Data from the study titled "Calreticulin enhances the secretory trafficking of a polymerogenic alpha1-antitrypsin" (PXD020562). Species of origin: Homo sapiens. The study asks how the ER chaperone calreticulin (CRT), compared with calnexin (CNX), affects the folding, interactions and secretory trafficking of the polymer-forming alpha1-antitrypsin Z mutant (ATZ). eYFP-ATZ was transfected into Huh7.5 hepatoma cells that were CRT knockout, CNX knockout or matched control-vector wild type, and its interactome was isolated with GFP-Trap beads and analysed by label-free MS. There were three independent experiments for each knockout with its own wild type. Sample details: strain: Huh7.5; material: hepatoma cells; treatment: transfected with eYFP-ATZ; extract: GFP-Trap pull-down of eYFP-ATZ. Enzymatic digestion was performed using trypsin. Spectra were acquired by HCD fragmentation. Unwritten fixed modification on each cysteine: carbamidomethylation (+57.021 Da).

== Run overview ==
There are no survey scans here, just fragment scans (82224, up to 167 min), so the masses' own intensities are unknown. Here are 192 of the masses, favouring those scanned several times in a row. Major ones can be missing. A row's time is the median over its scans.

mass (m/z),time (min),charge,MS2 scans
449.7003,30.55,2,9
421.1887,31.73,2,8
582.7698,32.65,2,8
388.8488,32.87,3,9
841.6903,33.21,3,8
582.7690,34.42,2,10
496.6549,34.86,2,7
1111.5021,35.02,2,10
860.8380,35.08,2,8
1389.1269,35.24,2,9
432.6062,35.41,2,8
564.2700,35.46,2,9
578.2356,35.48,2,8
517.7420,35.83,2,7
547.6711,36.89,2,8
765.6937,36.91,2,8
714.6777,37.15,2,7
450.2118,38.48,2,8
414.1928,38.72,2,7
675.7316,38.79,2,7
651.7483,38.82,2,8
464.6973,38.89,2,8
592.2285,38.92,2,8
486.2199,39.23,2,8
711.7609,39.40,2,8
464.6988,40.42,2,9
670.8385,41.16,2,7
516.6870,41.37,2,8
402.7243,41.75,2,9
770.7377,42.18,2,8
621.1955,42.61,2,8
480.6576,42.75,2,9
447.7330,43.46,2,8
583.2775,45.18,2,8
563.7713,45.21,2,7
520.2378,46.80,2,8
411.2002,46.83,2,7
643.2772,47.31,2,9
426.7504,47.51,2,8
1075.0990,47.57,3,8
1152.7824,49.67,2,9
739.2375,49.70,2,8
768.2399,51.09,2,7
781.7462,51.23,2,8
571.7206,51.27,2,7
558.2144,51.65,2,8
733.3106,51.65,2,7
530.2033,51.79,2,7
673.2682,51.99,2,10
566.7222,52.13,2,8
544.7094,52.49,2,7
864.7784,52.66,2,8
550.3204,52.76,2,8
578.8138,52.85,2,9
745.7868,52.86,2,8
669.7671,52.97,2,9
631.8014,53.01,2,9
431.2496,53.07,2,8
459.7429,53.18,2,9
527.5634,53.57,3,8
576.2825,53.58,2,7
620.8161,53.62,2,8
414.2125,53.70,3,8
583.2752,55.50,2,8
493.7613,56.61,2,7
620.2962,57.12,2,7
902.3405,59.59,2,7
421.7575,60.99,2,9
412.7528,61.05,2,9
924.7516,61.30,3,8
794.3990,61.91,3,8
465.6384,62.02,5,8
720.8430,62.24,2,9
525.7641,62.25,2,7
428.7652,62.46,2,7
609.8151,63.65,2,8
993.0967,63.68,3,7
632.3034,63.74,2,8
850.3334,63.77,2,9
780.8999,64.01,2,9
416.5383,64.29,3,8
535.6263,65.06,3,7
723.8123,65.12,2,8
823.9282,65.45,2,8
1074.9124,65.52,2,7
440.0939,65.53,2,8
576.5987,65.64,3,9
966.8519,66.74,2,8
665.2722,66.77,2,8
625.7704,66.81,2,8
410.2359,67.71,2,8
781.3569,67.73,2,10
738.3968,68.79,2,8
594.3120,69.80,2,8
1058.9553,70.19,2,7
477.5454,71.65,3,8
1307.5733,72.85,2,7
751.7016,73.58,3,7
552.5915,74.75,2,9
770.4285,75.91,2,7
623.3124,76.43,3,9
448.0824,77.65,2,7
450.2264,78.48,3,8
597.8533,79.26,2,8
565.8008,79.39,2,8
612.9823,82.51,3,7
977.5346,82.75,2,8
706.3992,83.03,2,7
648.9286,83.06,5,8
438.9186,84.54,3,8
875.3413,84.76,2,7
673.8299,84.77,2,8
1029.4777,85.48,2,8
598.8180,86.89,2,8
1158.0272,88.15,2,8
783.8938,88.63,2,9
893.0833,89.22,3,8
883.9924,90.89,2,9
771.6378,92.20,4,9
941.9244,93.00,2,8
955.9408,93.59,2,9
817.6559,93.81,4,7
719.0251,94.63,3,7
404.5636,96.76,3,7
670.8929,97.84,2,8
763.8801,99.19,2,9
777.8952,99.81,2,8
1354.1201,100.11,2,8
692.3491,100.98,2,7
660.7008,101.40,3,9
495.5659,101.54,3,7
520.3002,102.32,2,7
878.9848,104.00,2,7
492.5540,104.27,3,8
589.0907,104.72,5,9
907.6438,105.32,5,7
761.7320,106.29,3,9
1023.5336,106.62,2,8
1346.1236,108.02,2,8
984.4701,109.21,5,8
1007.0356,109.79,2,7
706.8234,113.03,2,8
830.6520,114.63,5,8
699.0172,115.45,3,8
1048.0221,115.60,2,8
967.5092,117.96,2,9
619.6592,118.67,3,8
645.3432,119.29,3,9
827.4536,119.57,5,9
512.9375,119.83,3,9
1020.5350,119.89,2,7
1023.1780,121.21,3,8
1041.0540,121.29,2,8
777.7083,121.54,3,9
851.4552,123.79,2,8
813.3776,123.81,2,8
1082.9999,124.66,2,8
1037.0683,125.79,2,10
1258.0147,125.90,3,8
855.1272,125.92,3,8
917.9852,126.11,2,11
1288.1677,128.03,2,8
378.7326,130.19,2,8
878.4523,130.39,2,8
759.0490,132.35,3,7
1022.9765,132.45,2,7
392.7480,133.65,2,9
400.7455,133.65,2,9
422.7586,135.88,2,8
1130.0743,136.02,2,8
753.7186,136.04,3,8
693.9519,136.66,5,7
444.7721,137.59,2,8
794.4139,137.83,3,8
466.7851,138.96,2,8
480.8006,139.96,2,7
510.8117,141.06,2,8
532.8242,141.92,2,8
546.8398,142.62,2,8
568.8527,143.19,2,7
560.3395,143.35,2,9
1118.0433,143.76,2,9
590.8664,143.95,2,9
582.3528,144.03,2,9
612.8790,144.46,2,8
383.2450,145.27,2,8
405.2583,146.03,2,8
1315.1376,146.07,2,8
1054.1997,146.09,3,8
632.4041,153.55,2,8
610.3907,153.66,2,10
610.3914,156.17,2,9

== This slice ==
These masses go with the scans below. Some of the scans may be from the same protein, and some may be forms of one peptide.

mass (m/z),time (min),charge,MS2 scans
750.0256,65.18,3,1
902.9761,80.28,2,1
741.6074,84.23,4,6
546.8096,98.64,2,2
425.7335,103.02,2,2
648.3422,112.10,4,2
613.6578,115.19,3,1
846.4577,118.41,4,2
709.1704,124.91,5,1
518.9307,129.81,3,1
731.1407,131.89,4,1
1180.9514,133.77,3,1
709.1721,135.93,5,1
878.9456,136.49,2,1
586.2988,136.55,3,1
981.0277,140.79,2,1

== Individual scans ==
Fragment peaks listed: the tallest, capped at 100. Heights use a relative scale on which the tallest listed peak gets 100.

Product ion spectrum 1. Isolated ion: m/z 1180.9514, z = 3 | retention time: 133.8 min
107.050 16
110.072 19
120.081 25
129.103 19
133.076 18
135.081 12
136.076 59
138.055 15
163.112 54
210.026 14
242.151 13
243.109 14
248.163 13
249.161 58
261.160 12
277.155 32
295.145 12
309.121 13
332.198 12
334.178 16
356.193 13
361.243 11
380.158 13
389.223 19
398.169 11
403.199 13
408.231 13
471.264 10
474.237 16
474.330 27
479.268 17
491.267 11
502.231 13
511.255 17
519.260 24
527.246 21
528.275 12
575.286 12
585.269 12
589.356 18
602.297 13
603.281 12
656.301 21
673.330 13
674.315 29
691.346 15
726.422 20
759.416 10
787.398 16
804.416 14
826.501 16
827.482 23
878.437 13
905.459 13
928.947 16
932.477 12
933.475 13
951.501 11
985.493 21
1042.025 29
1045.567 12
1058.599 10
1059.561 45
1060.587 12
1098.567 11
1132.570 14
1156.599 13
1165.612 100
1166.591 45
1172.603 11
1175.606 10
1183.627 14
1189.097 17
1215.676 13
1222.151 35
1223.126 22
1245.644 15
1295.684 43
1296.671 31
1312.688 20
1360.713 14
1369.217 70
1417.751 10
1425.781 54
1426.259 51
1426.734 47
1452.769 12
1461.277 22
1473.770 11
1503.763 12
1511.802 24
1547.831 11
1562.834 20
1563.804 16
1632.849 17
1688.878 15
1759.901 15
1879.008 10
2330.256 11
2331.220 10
Peak labels: 248.16 y2 +TK | 361.24 y3 +I | 474.33 y4 +I | 589.36 y5 +D | 726.42 y6 +H | 1183.63 y10 | 1312.69 y11 +E | 1425.78 y12 +L | 1562.83 y13 +H | 1059.56 y18^2+ | 1165.61 y20^2+ +PD | 1222.15 y21^2+ +L | 1295.68 y22^2+ +F | 1369.22 y23^2+ +F | 1461.28 y25^2+ +AI | 1511.80 y26^2+ +T | 1632.85 y29^2+ +GNA | 277.16 b2 +YL | 334.18 b3 +G | 519.26 b5 +NA | 691.35 b7 +TA | 804.42 b8 +I | 951.50 b9 +F | 1098.57 b10 +F | 129.10 y1-H2O | 1166.59 y10-NH3 | 1156.60 y20-H2O^2+ | 1360.71 y23-NH3^2+ | 1452.77 y25-NH3^2+ | 502.23 b5-NH3 | 602.30 b6-H2O | 603.28 b6-NH3 | 673.33 b7-H2O | 674.32 b7-NH3 | 787.40 b8-NH3 | 933.48 b9-H2O | 1688.88 b30-H2O^2+ | 249.16 a2 | 491.27 a5 | 242.15 int. LQ | 243.11 int. GNA | 261.16 int. IF | 295.15 int. FF | 332.20 int. AIF | 356.19 int. LGNA | 408.23 int. IFF | 479.27 int. AIFF | 527.25 int. PDEGK | 110.07 imm(H) | 120.08 imm(F) | 136.08 imm(Y)
ID: YLGNATAIFFLPDEGKLQHLENELTHDIITK (prob. 99%)

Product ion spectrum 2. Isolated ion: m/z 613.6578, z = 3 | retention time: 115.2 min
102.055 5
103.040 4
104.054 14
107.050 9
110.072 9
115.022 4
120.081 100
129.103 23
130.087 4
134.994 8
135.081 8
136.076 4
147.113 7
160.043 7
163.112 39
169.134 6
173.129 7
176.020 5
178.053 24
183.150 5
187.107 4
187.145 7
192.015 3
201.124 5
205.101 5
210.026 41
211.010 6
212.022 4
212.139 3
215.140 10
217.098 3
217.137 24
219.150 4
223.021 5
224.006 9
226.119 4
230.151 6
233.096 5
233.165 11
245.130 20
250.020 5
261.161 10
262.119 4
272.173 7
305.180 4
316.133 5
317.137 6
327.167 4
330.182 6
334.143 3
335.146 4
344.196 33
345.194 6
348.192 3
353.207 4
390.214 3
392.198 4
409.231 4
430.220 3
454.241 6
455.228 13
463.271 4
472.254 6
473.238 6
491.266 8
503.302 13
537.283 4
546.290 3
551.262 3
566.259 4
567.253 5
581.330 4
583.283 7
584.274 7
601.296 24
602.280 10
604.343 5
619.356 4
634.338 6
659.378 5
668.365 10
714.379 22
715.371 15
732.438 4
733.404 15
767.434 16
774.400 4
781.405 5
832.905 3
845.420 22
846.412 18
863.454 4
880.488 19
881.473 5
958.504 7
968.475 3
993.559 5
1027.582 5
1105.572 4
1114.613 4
Peak labels: 147.11 y1 +K | 473.24 y4 +QN[Ammonia-loss]T | 602.28 y5 +E | 715.37 y6 +I | 846.41 y7 +M | 262.12 b2 +FN | 390.21 b3 +K | 634.34 b5 +PF | 733.40 b6 +V | 880.49 b7 +F | 993.56 b8 +L | 619.36 b10^2+ +MI | 129.10 y1-H2O | 130.09 y1-NH3 | 230.15 y2-H2O | 327.17 y3-H2O | 455.23 y4-H2O | 584.27 y5-H2O | 863.45 b7-NH3 | 344.20 int. PFV | 491.27 int. PFVF | 102.06 imm(E) | 104.05 imm(M) | 120.08 imm(F)
ID: FNKPFVFLMIEQN[Ammonia-loss]TK (prob. 60%); alternatively FNKPFVFLMIEQ[Ammonia-loss]NTK (prob. 15%)
The site of the modification is ambiguous.

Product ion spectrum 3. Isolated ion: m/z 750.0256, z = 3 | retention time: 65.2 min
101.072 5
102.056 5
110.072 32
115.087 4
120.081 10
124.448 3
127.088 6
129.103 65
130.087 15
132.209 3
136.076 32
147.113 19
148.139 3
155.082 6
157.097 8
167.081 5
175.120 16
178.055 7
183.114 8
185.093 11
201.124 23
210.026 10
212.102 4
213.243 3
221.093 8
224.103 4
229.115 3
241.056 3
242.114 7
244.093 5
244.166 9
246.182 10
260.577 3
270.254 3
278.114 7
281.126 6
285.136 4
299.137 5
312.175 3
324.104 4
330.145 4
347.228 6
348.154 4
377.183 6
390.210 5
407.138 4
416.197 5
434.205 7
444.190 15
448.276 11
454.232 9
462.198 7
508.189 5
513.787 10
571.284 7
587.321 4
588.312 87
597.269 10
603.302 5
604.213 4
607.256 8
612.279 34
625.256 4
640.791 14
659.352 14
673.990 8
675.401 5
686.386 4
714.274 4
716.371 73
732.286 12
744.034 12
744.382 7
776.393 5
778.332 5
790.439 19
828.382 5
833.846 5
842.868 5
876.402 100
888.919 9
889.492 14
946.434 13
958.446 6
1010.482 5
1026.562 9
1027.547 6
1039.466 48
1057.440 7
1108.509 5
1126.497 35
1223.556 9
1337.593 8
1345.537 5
Peak labels: 147.11 y1 +K | 246.18 y2 +V | 347.23 y3 +T | 448.28 y4 +T | 675.40 y6 +QV | 790.44 y7 +D | 889.49 y8 +V | 1026.56 y9 +H | 513.79 y9^2+ | 587.32 y10^2+ +F | 888.92 y15^2+ | 946.43 y16^2+ +D | 1010.48 y17^2+ +K | 673.99 y17^3+ | 229.12 b2 +EV | 416.20 b7^2+ | 129.10 y1-H2O | 130.09 y1-NH3 | 454.23 b4-H2O | 1057.44 b9-H2O | 778.33 b13-H2O^2+ | 842.87 b14-NH3^2+ | 102.06 a1 | 201.12 a2 | 744.03 p-H2O^3+ | 101.07 imm(Q) | 110.07 imm(H) | 120.08 imm(F)
ID: EVKDTEEEDFHVDQVTTVK (prob. 99%)

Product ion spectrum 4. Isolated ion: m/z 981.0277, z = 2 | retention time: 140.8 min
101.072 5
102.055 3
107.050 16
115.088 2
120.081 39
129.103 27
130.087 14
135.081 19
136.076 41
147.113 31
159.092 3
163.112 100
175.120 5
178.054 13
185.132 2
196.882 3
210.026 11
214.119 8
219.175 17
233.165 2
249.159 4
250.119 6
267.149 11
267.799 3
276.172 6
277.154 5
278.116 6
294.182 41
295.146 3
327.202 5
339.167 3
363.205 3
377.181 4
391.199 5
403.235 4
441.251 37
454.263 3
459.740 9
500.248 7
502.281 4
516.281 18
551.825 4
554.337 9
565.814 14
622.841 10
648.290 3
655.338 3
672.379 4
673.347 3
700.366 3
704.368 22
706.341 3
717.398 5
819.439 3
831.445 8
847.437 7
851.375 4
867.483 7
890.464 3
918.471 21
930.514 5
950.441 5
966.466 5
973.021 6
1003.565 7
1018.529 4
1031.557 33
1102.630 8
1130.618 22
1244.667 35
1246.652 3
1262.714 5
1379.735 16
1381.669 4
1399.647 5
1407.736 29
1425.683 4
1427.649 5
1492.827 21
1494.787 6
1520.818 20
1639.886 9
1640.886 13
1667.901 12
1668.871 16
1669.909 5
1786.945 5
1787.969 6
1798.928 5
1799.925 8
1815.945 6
Peak labels: 147.11 y1 +K | 294.18 y2 +F | 441.25 y3 +F | 554.34 y4 +I | 717.40 y5 +Y | 831.45 y6 +N | 930.51 y7 +V | 500.25 b4 | 700.37 b6 +TV | 847.44 b7 +F | 918.47 b8 +A | 459.74 b8^2+ | 1031.56 b9 +L | 516.28 b9^2+ | 1130.62 b10 +V | 565.81 b10^2+ | 1244.67 b11 +N | 622.84 b11^2+ | 1407.74 b12 +Y | 704.37 b12^2+ | 1520.82 b13 +I | 1667.90 b14 +F | 129.10 y1-H2O | 130.09 y1-NH3 | 276.17 y2-H2O | 277.15 y2-NH3 | 672.38 y11-NH3^2+ | 819.44 a7 | 1003.57 a9 | 1102.63 a10 | 1379.74 a12 | 1492.83 a13 | 1639.89 a14 | 214.12 int. VN | 250.12 int. NY-CO | 267.15 int. FF-CO | 278.12 int. NY | 295.15 int. FF | 327.20 int. LVN | 377.18 int. VNY | 391.20 int. NYI | 120.08 imm(F) | 136.08 imm(Y) | 1640.89 a14 iso1
ID: LDRDTVFALVNYIFFK (prob. 99%)

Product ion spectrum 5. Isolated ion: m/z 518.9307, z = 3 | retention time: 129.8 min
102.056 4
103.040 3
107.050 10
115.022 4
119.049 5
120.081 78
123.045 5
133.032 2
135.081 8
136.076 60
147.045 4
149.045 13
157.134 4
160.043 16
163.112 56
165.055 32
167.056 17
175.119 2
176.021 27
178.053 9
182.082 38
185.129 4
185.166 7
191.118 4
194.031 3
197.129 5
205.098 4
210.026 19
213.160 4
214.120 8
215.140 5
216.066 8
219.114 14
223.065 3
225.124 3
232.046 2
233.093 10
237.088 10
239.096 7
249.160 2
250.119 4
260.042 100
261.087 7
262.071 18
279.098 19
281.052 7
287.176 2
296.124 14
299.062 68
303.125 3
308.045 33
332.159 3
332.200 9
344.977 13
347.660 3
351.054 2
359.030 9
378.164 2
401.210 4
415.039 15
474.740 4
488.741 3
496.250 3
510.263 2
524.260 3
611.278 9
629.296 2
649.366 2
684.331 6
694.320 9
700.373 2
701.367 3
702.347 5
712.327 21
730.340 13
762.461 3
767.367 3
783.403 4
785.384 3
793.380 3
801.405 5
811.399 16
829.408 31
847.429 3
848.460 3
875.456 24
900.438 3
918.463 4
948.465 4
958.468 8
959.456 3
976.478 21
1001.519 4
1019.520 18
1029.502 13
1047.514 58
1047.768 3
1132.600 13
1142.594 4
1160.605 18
Peak labels: 182.08 y1 +Y | 296.12 y2 +N | 629.30 b5 | 730.34 b6 +T | 829.41 b7 +V | 976.48 b8 +F | 488.74 b8^2+ | 1047.51 b9 +A | 524.26 b9^2+ | 1160.61 b10 +L | 279.10 y2-NH3 | 378.16 y3-NH3 | 225.12 b2-H2O | 496.25 b4-H2O | 611.28 b5-H2O | 712.33 b6-H2O | 811.40 b7-H2O | 958.47 b8-H2O | 959.46 b8-NH3 | 1029.50 b9-H2O | 1142.59 b10-H2O | 102.06 a1 | 215.14 a2 | 702.35 a6 | 1019.52 a9 | 1132.60 a10 | 332.20 int. FAL | 120.08 imm(F) | 136.08 imm(Y)
ID: ELDRDTVFALVNY (prob. 99%)

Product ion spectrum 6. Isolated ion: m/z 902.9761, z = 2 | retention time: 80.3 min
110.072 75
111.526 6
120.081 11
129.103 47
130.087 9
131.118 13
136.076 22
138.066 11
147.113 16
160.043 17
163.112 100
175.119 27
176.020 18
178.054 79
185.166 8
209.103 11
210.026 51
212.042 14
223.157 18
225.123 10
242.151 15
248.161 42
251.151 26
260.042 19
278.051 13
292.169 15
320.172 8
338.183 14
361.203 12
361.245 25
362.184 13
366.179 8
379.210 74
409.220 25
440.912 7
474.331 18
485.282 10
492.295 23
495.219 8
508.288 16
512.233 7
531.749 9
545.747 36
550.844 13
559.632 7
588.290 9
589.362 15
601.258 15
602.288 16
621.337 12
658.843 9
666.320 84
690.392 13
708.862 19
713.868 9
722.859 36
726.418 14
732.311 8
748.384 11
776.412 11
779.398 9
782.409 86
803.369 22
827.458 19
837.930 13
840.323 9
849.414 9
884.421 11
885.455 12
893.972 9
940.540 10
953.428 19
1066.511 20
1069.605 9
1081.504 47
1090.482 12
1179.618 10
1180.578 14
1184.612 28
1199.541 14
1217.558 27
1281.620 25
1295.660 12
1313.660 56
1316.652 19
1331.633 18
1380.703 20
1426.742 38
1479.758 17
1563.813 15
Compared with scan 1, this peptide measures about 1735.89 Da lighter. Recurring here: that scan's y2, y3, y4, y5 and y6.
Peak labels: 147.11 y1 +K | 248.16 y2 +T | 361.25 y3 +I | 474.33 y4 +I | 589.36 y5 +D | 726.42 y6 +H | 827.46 y7 +T | 940.54 y8 +L | 1069.61 y9 +E | 1184.61 y10 +N[Deamidated] | 1313.66 y11 +E | 1426.74 y12 +L | 713.87 y12^2+ | 1563.81 y13 +H | 782.41 y13^2+ | 242.15 b2 +LQ | 379.21 b3 +H | 492.30 b4 +L | 621.34 b5 +E | 1331.63 b11 | 666.32 b11^2+ | 722.86 b12^2+ +I | 779.40 b13^2+ +I | 129.10 y1-H2O | 130.09 y1-NH3 | 1295.66 y11-H2O | 837.93 y14-NH3^2+ | 225.12 b2-NH3 | 361.20 b3-H2O | 362.18 b3-NH3 | 893.97 p-H2O^2+ | 223.16 int. HL-CO | 251.15 int. HL | 366.18 int. HDI | 495.22 int. HLEN[Deamidated] | 110.07 imm(H)
ID: LQHLEN[Deamidated]ELTHDIITK (prob. 99%)

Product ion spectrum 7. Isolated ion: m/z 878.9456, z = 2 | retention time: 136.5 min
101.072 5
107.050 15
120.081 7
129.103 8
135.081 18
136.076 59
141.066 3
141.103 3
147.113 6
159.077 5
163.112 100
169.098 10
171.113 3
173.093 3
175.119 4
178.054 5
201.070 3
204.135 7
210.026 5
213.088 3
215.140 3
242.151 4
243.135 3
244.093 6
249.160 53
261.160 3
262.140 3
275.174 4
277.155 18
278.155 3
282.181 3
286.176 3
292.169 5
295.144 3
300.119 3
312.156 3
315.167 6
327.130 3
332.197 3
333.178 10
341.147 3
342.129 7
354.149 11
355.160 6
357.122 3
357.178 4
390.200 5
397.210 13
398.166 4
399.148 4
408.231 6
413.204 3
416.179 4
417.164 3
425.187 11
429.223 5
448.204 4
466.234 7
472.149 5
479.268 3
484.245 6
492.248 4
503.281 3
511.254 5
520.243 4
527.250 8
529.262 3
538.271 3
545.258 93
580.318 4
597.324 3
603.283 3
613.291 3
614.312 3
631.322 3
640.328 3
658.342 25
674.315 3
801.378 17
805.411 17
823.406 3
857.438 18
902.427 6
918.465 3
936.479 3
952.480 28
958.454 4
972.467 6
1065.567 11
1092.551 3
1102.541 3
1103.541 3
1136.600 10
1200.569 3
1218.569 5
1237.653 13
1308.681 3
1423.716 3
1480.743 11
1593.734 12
Peak labels: 147.11 y1 +K | 204.14 y2 +G | 333.18 y3 +E | 448.20 y4 +D | 545.26 y5 +P | 658.34 y6 +L | 1065.57 y9 +IFF | 1136.60 y10 +A | 1237.65 y11 +T | 1308.68 y12 +A | 1423.72 y13 +N[Deamidated] | 1480.74 y14 +G | 277.16 b2 +YL | 520.24 b5 +GN[Deamidated]A | 805.41 b8 +TAI | 952.48 b9 +F | 129.10 y1-H2O | 315.17 y3-H2O | 527.25 y5-H2O | 640.33 y6-H2O | 603.28 b6-H2O | 674.32 b7-H2O | 249.16 a2 | 492.25 a5 | 171.11 int. LG | 173.09 int. AT | 213.09 int. PD | 244.09 int. GN[Deamidated]A | 261.16 int. IF | 286.18 int. TAI | 295.14 int. FF | 332.20 int. AIF | 342.13 int. PDE | 357.18 int. LGN[Deamidated]A | 408.23 int. IFF | 479.27 int. AIFF | 120.08 imm(F) | 136.08 imm(Y)
ID: YLGN[Deamidated]ATAIFFLPDEGK (prob. 99%)

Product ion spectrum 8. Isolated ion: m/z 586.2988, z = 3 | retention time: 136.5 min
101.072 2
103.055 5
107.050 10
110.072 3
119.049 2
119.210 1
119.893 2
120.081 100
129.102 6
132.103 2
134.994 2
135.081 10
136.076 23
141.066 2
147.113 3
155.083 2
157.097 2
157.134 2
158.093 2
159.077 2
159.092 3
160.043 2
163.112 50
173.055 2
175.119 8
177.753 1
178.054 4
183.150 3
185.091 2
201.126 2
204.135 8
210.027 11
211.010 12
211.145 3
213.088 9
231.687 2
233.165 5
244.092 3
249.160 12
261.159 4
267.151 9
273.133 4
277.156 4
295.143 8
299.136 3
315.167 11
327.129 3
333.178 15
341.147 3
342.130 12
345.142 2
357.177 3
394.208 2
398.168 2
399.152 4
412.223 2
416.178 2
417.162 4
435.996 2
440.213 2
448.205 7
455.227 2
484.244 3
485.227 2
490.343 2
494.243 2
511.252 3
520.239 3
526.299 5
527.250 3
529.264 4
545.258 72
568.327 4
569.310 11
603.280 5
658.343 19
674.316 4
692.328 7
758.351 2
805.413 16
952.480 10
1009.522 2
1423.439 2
Same neutral mass as scan 7, at another charge and at about the same time. The peaks in common include that scan's b8, b9, y1, y2, y3, y4, y5 and y6.
Peak labels: 147.11 y1 +K | 204.14 y2 +G | 333.18 y3 +E | 448.21 y4 +D | 545.26 y5 +P | 273.13 y5^2+ | 658.34 y6 +L | 277.16 b2 +YL | 520.24 b5 +GN[Deamidated]A | 692.33 b7 +TA | 805.41 b8 +I | 952.48 b9 +F | 129.10 y1-H2O | 315.17 y3-H2O | 527.25 y5-H2O | 394.21 y7-H2O^2+ | 603.28 b6-H2O | 674.32 b7-H2O | 249.16 a2 | 173.06 int. GN[Deamidated] | 183.15 int. LP-CO | 185.09 int. PD-CO | 211.15 int. LP | 213.09 int. PD | 233.17 int. IF-CO | 244.09 int. GN[Deamidated]A | 261.16 int. IF | 267.15 int. FF-CO | 295.14 int. FF | 342.13 int. PDE | 345.14 int. GN[Deamidated]AT | 357.18 int. LGN[Deamidated]A | 399.15 int. PDEG | 120.08 imm(F) | 136.08 imm(Y)
ID: YLGN[Deamidated]ATAIFFLPDEGK (prob. 95%)

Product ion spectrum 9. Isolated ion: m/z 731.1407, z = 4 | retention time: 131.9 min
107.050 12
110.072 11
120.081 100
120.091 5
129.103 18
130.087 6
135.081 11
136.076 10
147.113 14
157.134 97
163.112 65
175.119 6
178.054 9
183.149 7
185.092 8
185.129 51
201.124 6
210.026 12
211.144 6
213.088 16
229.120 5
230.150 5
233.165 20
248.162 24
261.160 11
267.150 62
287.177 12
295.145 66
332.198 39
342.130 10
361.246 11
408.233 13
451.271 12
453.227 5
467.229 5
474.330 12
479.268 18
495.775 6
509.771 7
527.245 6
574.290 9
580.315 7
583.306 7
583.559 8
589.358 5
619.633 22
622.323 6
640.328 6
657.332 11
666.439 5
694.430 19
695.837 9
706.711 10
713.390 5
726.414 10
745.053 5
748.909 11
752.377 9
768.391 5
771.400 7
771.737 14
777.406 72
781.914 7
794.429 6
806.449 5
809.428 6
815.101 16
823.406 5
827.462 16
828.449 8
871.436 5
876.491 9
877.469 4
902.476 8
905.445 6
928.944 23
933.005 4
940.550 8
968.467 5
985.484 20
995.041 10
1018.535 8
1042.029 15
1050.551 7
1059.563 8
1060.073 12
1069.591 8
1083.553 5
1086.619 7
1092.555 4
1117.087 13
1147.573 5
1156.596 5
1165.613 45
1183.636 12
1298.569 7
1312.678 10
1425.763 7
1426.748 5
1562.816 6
Against scan 1, the neutral mass is about 619.30 Da lighter. The peaks in common include that scan's y5, y6, y10, y11, y12, y13, y18^2+ and y20^2+. Shifted by that mass: scan 1's b9 to 332.20 (b3 here), b10 to 479.27 (b4 here).
Peak labels: 147.11 y1 +K | 248.16 y2 +T | 361.25 y3 +I | 474.33 y4 +I | 589.36 y5 +D | 726.41 y6 +H | 827.46 y7 +T | 940.55 y8 +L | 1069.59 y9 +E | 1183.64 y10 +N | 1312.68 y11 +E | 1425.76 y12 +L | 713.39 y12^2+ | 1562.82 y13 +H | 781.91 y13^2+ | 902.48 y15^2+ +LQ | 995.04 y17^2+ +GK | 1059.56 y18^2+ +E | 706.71 y18^3+ | 1117.09 y19^2+ +D | 745.05 y19^3+ | 1165.61 y20^2+ +P | 777.41 y20^3+ | 815.10 y21^3+ +L | 185.13 b2 +AI | 332.20 b3 +F | 479.27 b4 +F | 748.91 b13^2+ | 580.32 b15^3+ +LE | 129.10 y1-H2O | 130.09 y1-NH3 | 230.15 y2-H2O | 1050.55 y18-H2O^2+ | 1156.60 y20-H2O^2+ | 157.13 a2 | 451.27 a4 | 183.15 int. LP-CO | 185.09 int. PD-CO | 201.12 int. DI-CO | 211.14 int. LP | 213.09 int. PD | 229.12 int. DI | 233.17 int. IF-CO | 261.16 int. IF | 267.15 int. FF-CO | 295.15 int. FF | 342.13 int. PDE | 467.23 int. LTHD | 527.25 int. PDEGK | 640.33 int. PDEGKL | 110.07 imm(H) | 120.08 imm(F) | 1060.07 y18^2+ iso1
ID: AIFFLPDEGKLQHLENELTHDIITK (prob. 99%)

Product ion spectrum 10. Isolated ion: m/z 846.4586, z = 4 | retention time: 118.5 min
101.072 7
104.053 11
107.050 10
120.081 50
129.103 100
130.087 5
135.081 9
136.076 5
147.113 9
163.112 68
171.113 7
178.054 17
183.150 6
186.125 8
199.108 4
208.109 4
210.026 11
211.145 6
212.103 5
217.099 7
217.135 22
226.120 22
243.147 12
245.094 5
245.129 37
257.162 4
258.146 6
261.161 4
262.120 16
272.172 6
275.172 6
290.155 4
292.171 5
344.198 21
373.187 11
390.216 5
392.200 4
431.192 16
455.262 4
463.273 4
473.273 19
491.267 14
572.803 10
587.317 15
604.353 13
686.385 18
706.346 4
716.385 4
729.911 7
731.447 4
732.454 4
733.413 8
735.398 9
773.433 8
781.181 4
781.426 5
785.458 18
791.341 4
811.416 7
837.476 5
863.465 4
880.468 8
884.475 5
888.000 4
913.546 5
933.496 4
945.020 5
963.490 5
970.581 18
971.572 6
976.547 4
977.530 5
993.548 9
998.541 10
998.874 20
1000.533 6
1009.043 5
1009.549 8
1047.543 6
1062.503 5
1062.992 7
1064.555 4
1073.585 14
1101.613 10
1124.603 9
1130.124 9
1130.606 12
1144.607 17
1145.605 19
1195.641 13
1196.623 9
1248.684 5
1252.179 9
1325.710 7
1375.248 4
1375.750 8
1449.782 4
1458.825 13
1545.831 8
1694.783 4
Peak labels: 147.11 y1 +K | 275.17 y2 +Q | 473.27 y4 +PT | 587.32 y5 +N | 686.39 y6 +V | 785.46 y7 +V | 913.55 y8 +K | 970.58 y9 +G | 1101.61 y10 +M | 1248.68 y11 +F | 1458.83 y13 +PL | 729.91 y13^2+ | 1545.83 y14 +S | 773.43 y14^2+ | 837.48 y15^2+ +K | 888.00 y16^2+ +T | 945.02 y17^2+ +N | 1009.04 y18^2+ +Q | 1073.59 y19^2+ +E | 1130.12 y20^2+ +I | 1195.64 y21^2+ +M | 1252.18 y22^2+ +L | 1325.71 y23^2+ +F | 1375.25 y24^2+ +V | 998.54 y26^3+ +PF | 781.18 y27^4+ +K | 262.12 b2 +FN | 390.22 b3 +K | 733.41 b6 +PFV | 880.47 b7 +F | 993.55 b8 +L | 1124.60 b9 +M | 129.10 y1-H2O | 130.09 y1-NH3 | 257.16 y2-H2O | 258.15 y2-NH3 | 455.26 y4-H2O | 1000.53 y18-NH3^2+ | 1064.56 y19-H2O^2+ | 245.09 b2-NH3 | 373.19 b3-NH3 | 716.39 b6-NH3 | 976.55 b8-NH3 | 344.20 int. PFV | 392.20 int. FLM | 491.27 int. PFVF | 604.35 int. PFVFL | 101.07 imm(Q) | 104.05 imm(M) | 120.08 imm(F) | 781.43 y27^4+ iso1 | 998.87 y26^3+ iso1 | 1009.55 y18^2+ iso1 | 1375.75 y24^2+ iso1
ID: FNKPFVFLMIEQNTKSPLFMGKVVNPTQK (prob. 99%)

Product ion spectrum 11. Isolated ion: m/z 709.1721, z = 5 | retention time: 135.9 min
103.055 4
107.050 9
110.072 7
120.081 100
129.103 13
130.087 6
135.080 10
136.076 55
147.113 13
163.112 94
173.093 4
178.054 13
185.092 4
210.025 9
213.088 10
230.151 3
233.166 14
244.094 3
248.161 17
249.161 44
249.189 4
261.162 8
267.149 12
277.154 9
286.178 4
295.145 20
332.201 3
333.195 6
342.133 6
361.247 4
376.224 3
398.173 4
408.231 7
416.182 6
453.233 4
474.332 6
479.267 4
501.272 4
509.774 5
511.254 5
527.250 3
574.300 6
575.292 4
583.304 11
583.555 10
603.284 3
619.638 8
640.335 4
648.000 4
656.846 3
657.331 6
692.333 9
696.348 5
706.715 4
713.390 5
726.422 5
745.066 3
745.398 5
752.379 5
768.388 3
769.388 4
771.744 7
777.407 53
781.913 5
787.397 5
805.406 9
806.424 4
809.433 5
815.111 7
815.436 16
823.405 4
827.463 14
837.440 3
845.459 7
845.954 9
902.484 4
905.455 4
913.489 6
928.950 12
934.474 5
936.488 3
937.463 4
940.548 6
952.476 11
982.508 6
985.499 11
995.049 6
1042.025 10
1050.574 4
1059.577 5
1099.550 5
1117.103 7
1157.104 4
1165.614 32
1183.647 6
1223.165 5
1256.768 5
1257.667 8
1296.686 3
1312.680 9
Against scan 1, the neutral mass is about 0.99 Da heavier. The peaks in common include that scan's y2, y3, y4, y6, y10, y11, y18^2+ and y20^2+. Moved by the same mass: scan 1's b7 to 692.33, b8 to 805.41, b9 to 952.48, b10 to 1099.55.
Peak labels: 147.11 y1 +K | 248.16 y2 +T | 361.25 y3 +I | 474.33 y4 +I | 726.42 y6 +HD | 827.46 y7 +T | 940.55 y8 +L | 1183.65 y10 +NE | 1312.68 y11 +E | 656.85 y11^2+ | 713.39 y12^2+ +L | 781.91 y13^2+ +H | 845.95 y14^2+ +Q | 902.48 y15^2+ +L | 995.05 y17^2+ +GK | 1059.58 y18^2+ +E | 706.72 y18^3+ | 1117.10 y19^2+ +D | 745.07 y19^3+ | 1165.61 y20^2+ +P | 777.41 y20^3+ | 815.11 y21^3+ +L | 277.15 b2 +YL | 692.33 b7 | 805.41 b8 +I | 952.48 b9 +F | 1099.55 b10 +F | 129.10 y1-H2O | 130.09 y1-NH3 | 230.15 y2-H2O | 286.18 y5-H2O^2+ | 583.30 y10-H2O^2+ | 837.44 y14-NH3^2+ | 1050.57 y18-H2O^2+ | 1157.10 y20-NH3^2+ | 603.28 b6-H2O | 787.40 b8-H2O | 934.47 b9-H2O | 249.16 a2 | 173.09 int. AT | 185.09 int. PD-CO | 213.09 int. PD | 233.17 int. IF-CO | 244.09 int. EN | 261.16 int. IF | 267.15 int. FF-CO | 295.15 int. FF | 332.20 int. AIF | 342.13 int. PDE | 408.23 int. IFF | 479.27 int. AIFF | 527.25 int. PDEGK | 640.34 int. PDEGKL | 110.07 imm(H) | 120.08 imm(F) | 136.08 imm(Y) | 745.40 y19^3+ iso1
ID: YLGN[Deamidated]ATAIFFLPDEGKLQHLENELTHDIITK (prob. 90%)

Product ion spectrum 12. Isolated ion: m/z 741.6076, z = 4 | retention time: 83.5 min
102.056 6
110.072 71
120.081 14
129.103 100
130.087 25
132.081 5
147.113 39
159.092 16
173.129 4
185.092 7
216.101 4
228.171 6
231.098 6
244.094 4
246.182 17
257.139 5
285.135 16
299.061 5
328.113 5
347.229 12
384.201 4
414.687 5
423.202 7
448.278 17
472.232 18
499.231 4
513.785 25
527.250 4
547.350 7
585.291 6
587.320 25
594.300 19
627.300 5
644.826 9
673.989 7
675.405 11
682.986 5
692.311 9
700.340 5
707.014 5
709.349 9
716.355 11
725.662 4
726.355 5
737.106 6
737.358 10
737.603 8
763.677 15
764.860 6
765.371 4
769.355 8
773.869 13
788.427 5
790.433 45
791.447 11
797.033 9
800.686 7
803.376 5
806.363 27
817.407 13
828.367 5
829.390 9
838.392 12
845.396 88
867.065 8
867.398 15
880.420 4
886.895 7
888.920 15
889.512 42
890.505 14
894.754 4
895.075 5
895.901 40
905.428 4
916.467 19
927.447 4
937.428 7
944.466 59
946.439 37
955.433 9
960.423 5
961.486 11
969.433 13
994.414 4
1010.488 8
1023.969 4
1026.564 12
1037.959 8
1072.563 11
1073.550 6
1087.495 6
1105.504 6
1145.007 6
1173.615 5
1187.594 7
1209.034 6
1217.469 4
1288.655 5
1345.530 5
Relative to scan 3, this peptide measures about 715.35 Da heavier. Recurring here: that scan's y8, y9, y9^2+, y10^2+, y15^2+, y16^2+, y17^2+ and y17^3+. Shifted by that mass, divided by the ion's charge: that scan's b2 to 944.47 (b7 here), b7^2+ to 773.87 (b12^2+ here).
Peak labels: 147.11 y1 +K | 246.18 y2 +V | 347.23 y3 +T | 448.28 y4 +T | 547.35 y5 +V | 675.41 y6 +Q | 790.43 y7 +D | 889.51 y8 +V | 1026.56 y9 +H | 513.79 y9^2+ | 1173.62 y10 +F | 587.32 y10^2+ | 888.92 y15^2+ | 946.44 y16^2+ +D | 1010.49 y17^2+ +K | 673.99 y17^3+ | 707.01 y18^3+ +V | 472.23 b3 +WER | 716.36 b5 +PF | 845.40 b6 +E | 423.20 b6^2+ | 944.47 b7 +V | 1072.56 b8 +K | 1187.59 b9 +D | 594.30 b9^2+ | 1288.66 b10 +T | 644.83 b10^2+ | 709.35 b11^2+ +E | 773.87 b12^2+ +E | 838.39 b13^2+ +E | 895.90 b14^2+ +D | 969.43 b15^2+ +F | 1037.96 b16^2+ +H | 692.31 b16^3+ | 1087.50 b17^2+ +V | 1145.01 b18^2+ +D | 763.68 b18^3+ | 1209.03 b19^2+ +Q | 806.36 b19^3+ | 129.10 y1-H2O | 130.09 y1-NH3 | 228.17 y2-H2O | 765.37 y13-NH3^2+ | 880.42 y15-NH3^2+ | 937.43 y16-H2O^2+ | 828.37 b6-NH3 | 414.69 b6-NH3^2+ | 927.45 b7-NH3 | 585.29 b9-H2O^2+ | 700.34 b11-H2O^2+ | 764.86 b12-H2O^2+ | 829.39 b13-H2O^2+ | 886.90 b14-H2O^2+ | 960.42 b15-H2O^2+ | 817.41 a6 | 916.47 a7 | 737.11 p-H2O^4+ | 737.36 p-NH3^4+ | 231.10 int. TE | 244.09 int. DQ | 257.14 int. FH-CO | 285.14 int. FH | 499.23 int. DFHV | 102.06 imm(E) | 110.07 imm(H) | 120.08 imm(F) | 159.09 imm(W) | 737.60 p-NH3^4+ iso1
ID: WERPFEVKDTEEEDFHVDQVTTVK (prob. 99%)

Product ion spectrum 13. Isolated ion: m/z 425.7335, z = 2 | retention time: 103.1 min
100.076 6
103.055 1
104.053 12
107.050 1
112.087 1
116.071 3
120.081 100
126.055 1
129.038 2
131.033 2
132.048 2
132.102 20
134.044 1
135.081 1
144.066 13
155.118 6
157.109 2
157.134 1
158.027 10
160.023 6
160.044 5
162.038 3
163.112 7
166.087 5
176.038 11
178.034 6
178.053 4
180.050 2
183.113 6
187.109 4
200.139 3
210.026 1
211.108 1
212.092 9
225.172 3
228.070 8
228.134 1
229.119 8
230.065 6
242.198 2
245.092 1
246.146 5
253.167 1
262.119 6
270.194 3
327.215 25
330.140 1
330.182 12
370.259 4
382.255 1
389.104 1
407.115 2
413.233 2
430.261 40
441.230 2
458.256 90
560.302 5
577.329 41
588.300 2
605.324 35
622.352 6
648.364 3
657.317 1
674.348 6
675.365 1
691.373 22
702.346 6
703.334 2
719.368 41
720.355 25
Peak labels: 132.10 y1 +I | 246.15 y2 +N | 270.19 b2 +RL | 327.22 b3 +G | 458.26 b4 +M | 605.32 b5 +F | 719.37 b6 +N | 228.13 y2-H2O | 229.12 y2-NH3 | 253.17 b2-NH3 | 441.23 b4-NH3 | 588.30 b5-NH3 | 702.35 b6-NH3 | 242.20 a2 | 430.26 a4 | 577.33 a5 | 691.37 a6 | 262.12 int. FN | 104.05 imm(M) | 112.09 imm(R-NH3) | 120.08 imm(F)
ID: RLGMFNI (prob. 95%)

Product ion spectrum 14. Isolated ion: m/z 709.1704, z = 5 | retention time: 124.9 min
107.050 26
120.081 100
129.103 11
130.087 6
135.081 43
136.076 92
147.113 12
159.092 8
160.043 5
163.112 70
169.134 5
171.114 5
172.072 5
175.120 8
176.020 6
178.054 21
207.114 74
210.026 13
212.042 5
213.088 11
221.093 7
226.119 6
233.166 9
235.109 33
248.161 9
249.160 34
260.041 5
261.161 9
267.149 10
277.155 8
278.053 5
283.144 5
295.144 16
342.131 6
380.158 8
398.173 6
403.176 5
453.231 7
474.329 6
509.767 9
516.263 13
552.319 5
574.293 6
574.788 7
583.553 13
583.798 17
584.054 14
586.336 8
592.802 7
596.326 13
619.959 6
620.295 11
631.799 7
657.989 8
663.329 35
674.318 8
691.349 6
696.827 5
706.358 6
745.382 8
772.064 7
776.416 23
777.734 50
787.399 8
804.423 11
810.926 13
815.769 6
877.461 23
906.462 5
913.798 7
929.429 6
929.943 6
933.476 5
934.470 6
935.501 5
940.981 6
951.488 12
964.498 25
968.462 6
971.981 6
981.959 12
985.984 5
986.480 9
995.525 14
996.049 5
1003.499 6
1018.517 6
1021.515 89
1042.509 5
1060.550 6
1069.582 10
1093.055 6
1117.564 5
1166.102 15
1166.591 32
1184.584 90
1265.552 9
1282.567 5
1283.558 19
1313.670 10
The same precursor as scan 11, but 11 min earlier. A modification may sit on another residue here, which would move the fragments between the two sites. The peaks in common include that scan's b2, y1, y2 and y4.
Peak labels: 147.11 y1 +K | 248.16 y2 +T | 474.33 y4 +II | 1069.58 y9 | 592.80 y10^2+ +N[Deamidated] | 1313.67 y11 +E | 995.53 y17^2+ | 1117.56 y19^2+ +DE | 745.38 y19^3+ | 1166.10 y20^2+ +P | 777.73 y20^3+ | 277.16 b2 +YL | 620.30 b6 | 691.35 b7 +A | 804.42 b8 +I | 951.49 b9 +F | 129.10 y1-H2O | 130.09 y1-NH3 | 1166.59 y10-H2O | 583.80 y10-H2O^2+ | 674.32 b7-NH3 | 787.40 b8-NH3 | 933.48 b9-H2O | 934.47 b9-NH3 | 249.16 a2 | 342.13 int. PDE | 120.08 imm(F) | 136.08 imm(Y)
ID: YLGNATAIFFLPDEGKLQHLEN[Deamidated]ELTHDIITK (prob. 80%); alternatively YLGNATAIFFLPDEGKLQ[Deamidated]HLENELTHDIITK (prob. 5%)
The site of the modification is ambiguous.

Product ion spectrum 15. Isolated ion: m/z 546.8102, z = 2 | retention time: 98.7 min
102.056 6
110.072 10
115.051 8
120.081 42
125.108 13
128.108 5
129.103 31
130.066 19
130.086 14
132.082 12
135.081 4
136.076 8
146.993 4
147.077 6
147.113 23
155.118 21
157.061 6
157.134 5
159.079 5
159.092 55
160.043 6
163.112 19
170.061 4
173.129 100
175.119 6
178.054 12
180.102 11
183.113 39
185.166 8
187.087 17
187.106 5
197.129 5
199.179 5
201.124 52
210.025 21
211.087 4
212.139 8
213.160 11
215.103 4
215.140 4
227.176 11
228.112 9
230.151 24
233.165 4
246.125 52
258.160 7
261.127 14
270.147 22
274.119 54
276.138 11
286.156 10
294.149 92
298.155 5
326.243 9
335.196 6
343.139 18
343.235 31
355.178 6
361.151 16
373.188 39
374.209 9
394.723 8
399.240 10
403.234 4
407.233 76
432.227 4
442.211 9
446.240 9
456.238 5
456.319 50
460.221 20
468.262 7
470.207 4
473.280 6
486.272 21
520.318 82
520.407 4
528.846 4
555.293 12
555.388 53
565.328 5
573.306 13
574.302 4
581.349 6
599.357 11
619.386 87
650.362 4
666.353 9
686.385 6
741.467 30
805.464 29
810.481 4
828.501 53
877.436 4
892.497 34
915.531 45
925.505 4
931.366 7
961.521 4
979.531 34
Peak labels: 147.11 y1 +K | 294.15 y2 +M[Oxidation] | 407.23 y3 +L | 520.32 y4 +L | 619.39 y5 +V | 805.46 y6 +W | 403.23 y6^2+ | 892.50 y7 +S | 979.53 y8 +S | 201.12 b2 +LS | 573.31 b5 +SWV | 686.39 b6 +L | 129.10 y1-H2O | 130.09 y1-NH3 | 230.15 y2-CH4SO | 276.14 y2-H2O | 343.24 y3-CH4SO | 456.32 y4-CH4SO | 555.39 y5-CH4SO | 741.47 y6-CH4SO | 394.72 y6-NH3^2+ | 828.50 y7-CH4SO | 915.53 y8-CH4SO | 961.52 y8-H2O | 183.11 b2-H2O | 270.15 b3-H2O | 555.29 b5-H2O | 173.13 a2 | 185.17 int. VL-CO | 199.18 int. LL-CO | 213.16 int. VL | 227.18 int. LL | 246.13 int. SW-CO | 258.16 int. WV-CO | 261.13 int. LM[Oxidation] | 274.12 int. SW | 286.16 int. WV | 326.24 int. VLL | 343.14 int. SSW-H2O | 355.18 int. SWV-H2O | 361.15 int. SSW | 373.19 int. SWV | 374.21 int. LLM[Oxidation] | 399.24 int. WVL | 460.22 int. SSWV | 473.28 int. VLLM[Oxidation] | 486.27 int. SWVL | 159.09 imm(W)
ID: LSSWVLLM[Oxidation]K (prob. 99%)

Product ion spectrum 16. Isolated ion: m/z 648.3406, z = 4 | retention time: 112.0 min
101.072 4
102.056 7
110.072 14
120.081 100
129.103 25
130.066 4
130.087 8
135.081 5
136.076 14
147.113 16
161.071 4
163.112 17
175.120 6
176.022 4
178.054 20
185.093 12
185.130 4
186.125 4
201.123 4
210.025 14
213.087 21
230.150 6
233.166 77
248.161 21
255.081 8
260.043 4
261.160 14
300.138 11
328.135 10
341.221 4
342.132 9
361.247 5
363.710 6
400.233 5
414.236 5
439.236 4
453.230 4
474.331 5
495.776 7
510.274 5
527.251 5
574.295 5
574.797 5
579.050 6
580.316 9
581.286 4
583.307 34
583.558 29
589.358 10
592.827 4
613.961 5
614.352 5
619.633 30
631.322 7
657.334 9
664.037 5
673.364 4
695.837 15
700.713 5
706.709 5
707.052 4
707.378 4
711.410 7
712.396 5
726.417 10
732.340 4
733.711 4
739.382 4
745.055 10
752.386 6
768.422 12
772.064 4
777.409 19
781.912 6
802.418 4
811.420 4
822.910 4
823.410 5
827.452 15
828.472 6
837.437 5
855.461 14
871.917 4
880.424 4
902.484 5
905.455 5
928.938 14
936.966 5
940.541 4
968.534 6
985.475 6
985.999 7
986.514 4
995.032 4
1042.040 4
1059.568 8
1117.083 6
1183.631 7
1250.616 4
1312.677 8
Compared with scan 9, this peptide measures about 331.20 Da lighter. Shared peaks include scan 9's y13^2+, y15^2+, y17^2+, y18^2+, y18^3+, y19^2+, y19^3+ and y20^3+. Shifted by that mass, divided by the ion's charge: scan 9's b13^2+ to 583.31 (b10^2+ here).
Peak labels: 147.11 y1 +K | 248.16 y2 +T | 361.25 y3 +I | 474.33 y4 +I | 589.36 y5 +D | 726.42 y6 +H | 363.71 y6^2+ | 827.45 y7 +T | 414.24 y7^2+ | 940.54 y8 +L | 1183.63 y10 +NE | 1312.68 y11 +E | 781.91 y13^2+ +HL | 902.48 y15^2+ +LQ | 995.03 y17^2+ +GK | 1059.57 y18^2+ +E | 706.71 y18^3+ | 1117.08 y19^2+ +D | 745.06 y19^3+ | 777.41 y20^3+ +P | 261.16 b2 +FL | 583.31 b10^2+ | 129.10 y1-H2O | 130.09 y1-NH3 | 230.15 y2-H2O | 837.44 y14-NH3^2+ | 574.30 b10-H2O^2+ | 574.80 b10-NH3^2+ | 752.39 b13-H2O^2+ | 233.17 a2 | 185.09 int. PD-CO | 186.13 int. GK | 213.09 int. PD | 342.13 int. PDE | 527.25 int. PDEGK | 101.07 imm(Q) | 102.06 imm(E) | 110.07 imm(H) | 120.08 imm(F)
ID: FLPDEGKLQHLENELTHDIITK (prob. 99%)

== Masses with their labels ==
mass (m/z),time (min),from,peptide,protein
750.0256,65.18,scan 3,EVKDTEEEDFHVDQVTTVK,SERPINA1
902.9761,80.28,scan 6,LQHLEN[Deamidated]ELTHDIITK,SERPINA1
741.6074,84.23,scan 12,WERPFEVKDTEEEDFHVDQVTTVK,SERPINA1
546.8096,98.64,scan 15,LSSWVLLM[Oxidation]K,SERPINA1
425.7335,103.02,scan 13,RLGMFNI,SERPINA1
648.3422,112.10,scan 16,FLPDEGKLQHLENELTHDIITK,SERPINA1
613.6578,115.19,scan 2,FNKPFVFLMIEQN[Ammonia-loss]TK (uncertain),"SERPINA1, if the peptide is right"
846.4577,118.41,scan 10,FNKPFVFLMIEQNTKSPLFMGKVVNPTQK,SERPINA1
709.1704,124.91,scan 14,YLGNATAIFFLPDEGKLQHLEN[Deamidated]ELTHDIITK (site uncertain),SERPINA1
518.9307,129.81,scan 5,ELDRDTVFALVNY,SERPINA1
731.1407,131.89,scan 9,AIFFLPDEGKLQHLENELTHDIITK,SERPINA1
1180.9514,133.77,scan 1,YLGNATAIFFLPDEGKLQHLENELTHDIITK,SERPINA1
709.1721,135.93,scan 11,YLGN[Deamidated]ATAIFFLPDEGKLQHLENELTHDIITK,SERPINA1
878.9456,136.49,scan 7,YLGN[Deamidated]ATAIFFLPDEGK,SERPINA1
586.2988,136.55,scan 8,YLGN[Deamidated]ATAIFFLPDEGK,SERPINA1
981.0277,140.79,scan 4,LDRDTVFALVNYIFFK,SERPINA1

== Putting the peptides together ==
- Scans 1, 3, 4, 5, 6, 7, 8, 9, 10, 11, 12, 13, 14, 15 and 16: 12 peptides of Alpha-1-antitrypsin (SERPINA1, P01009). These scans cover residues 199-215, 218-241, 247-253, 259-298 and 390-418 of its 418 residues. Scan 2 may belong here too.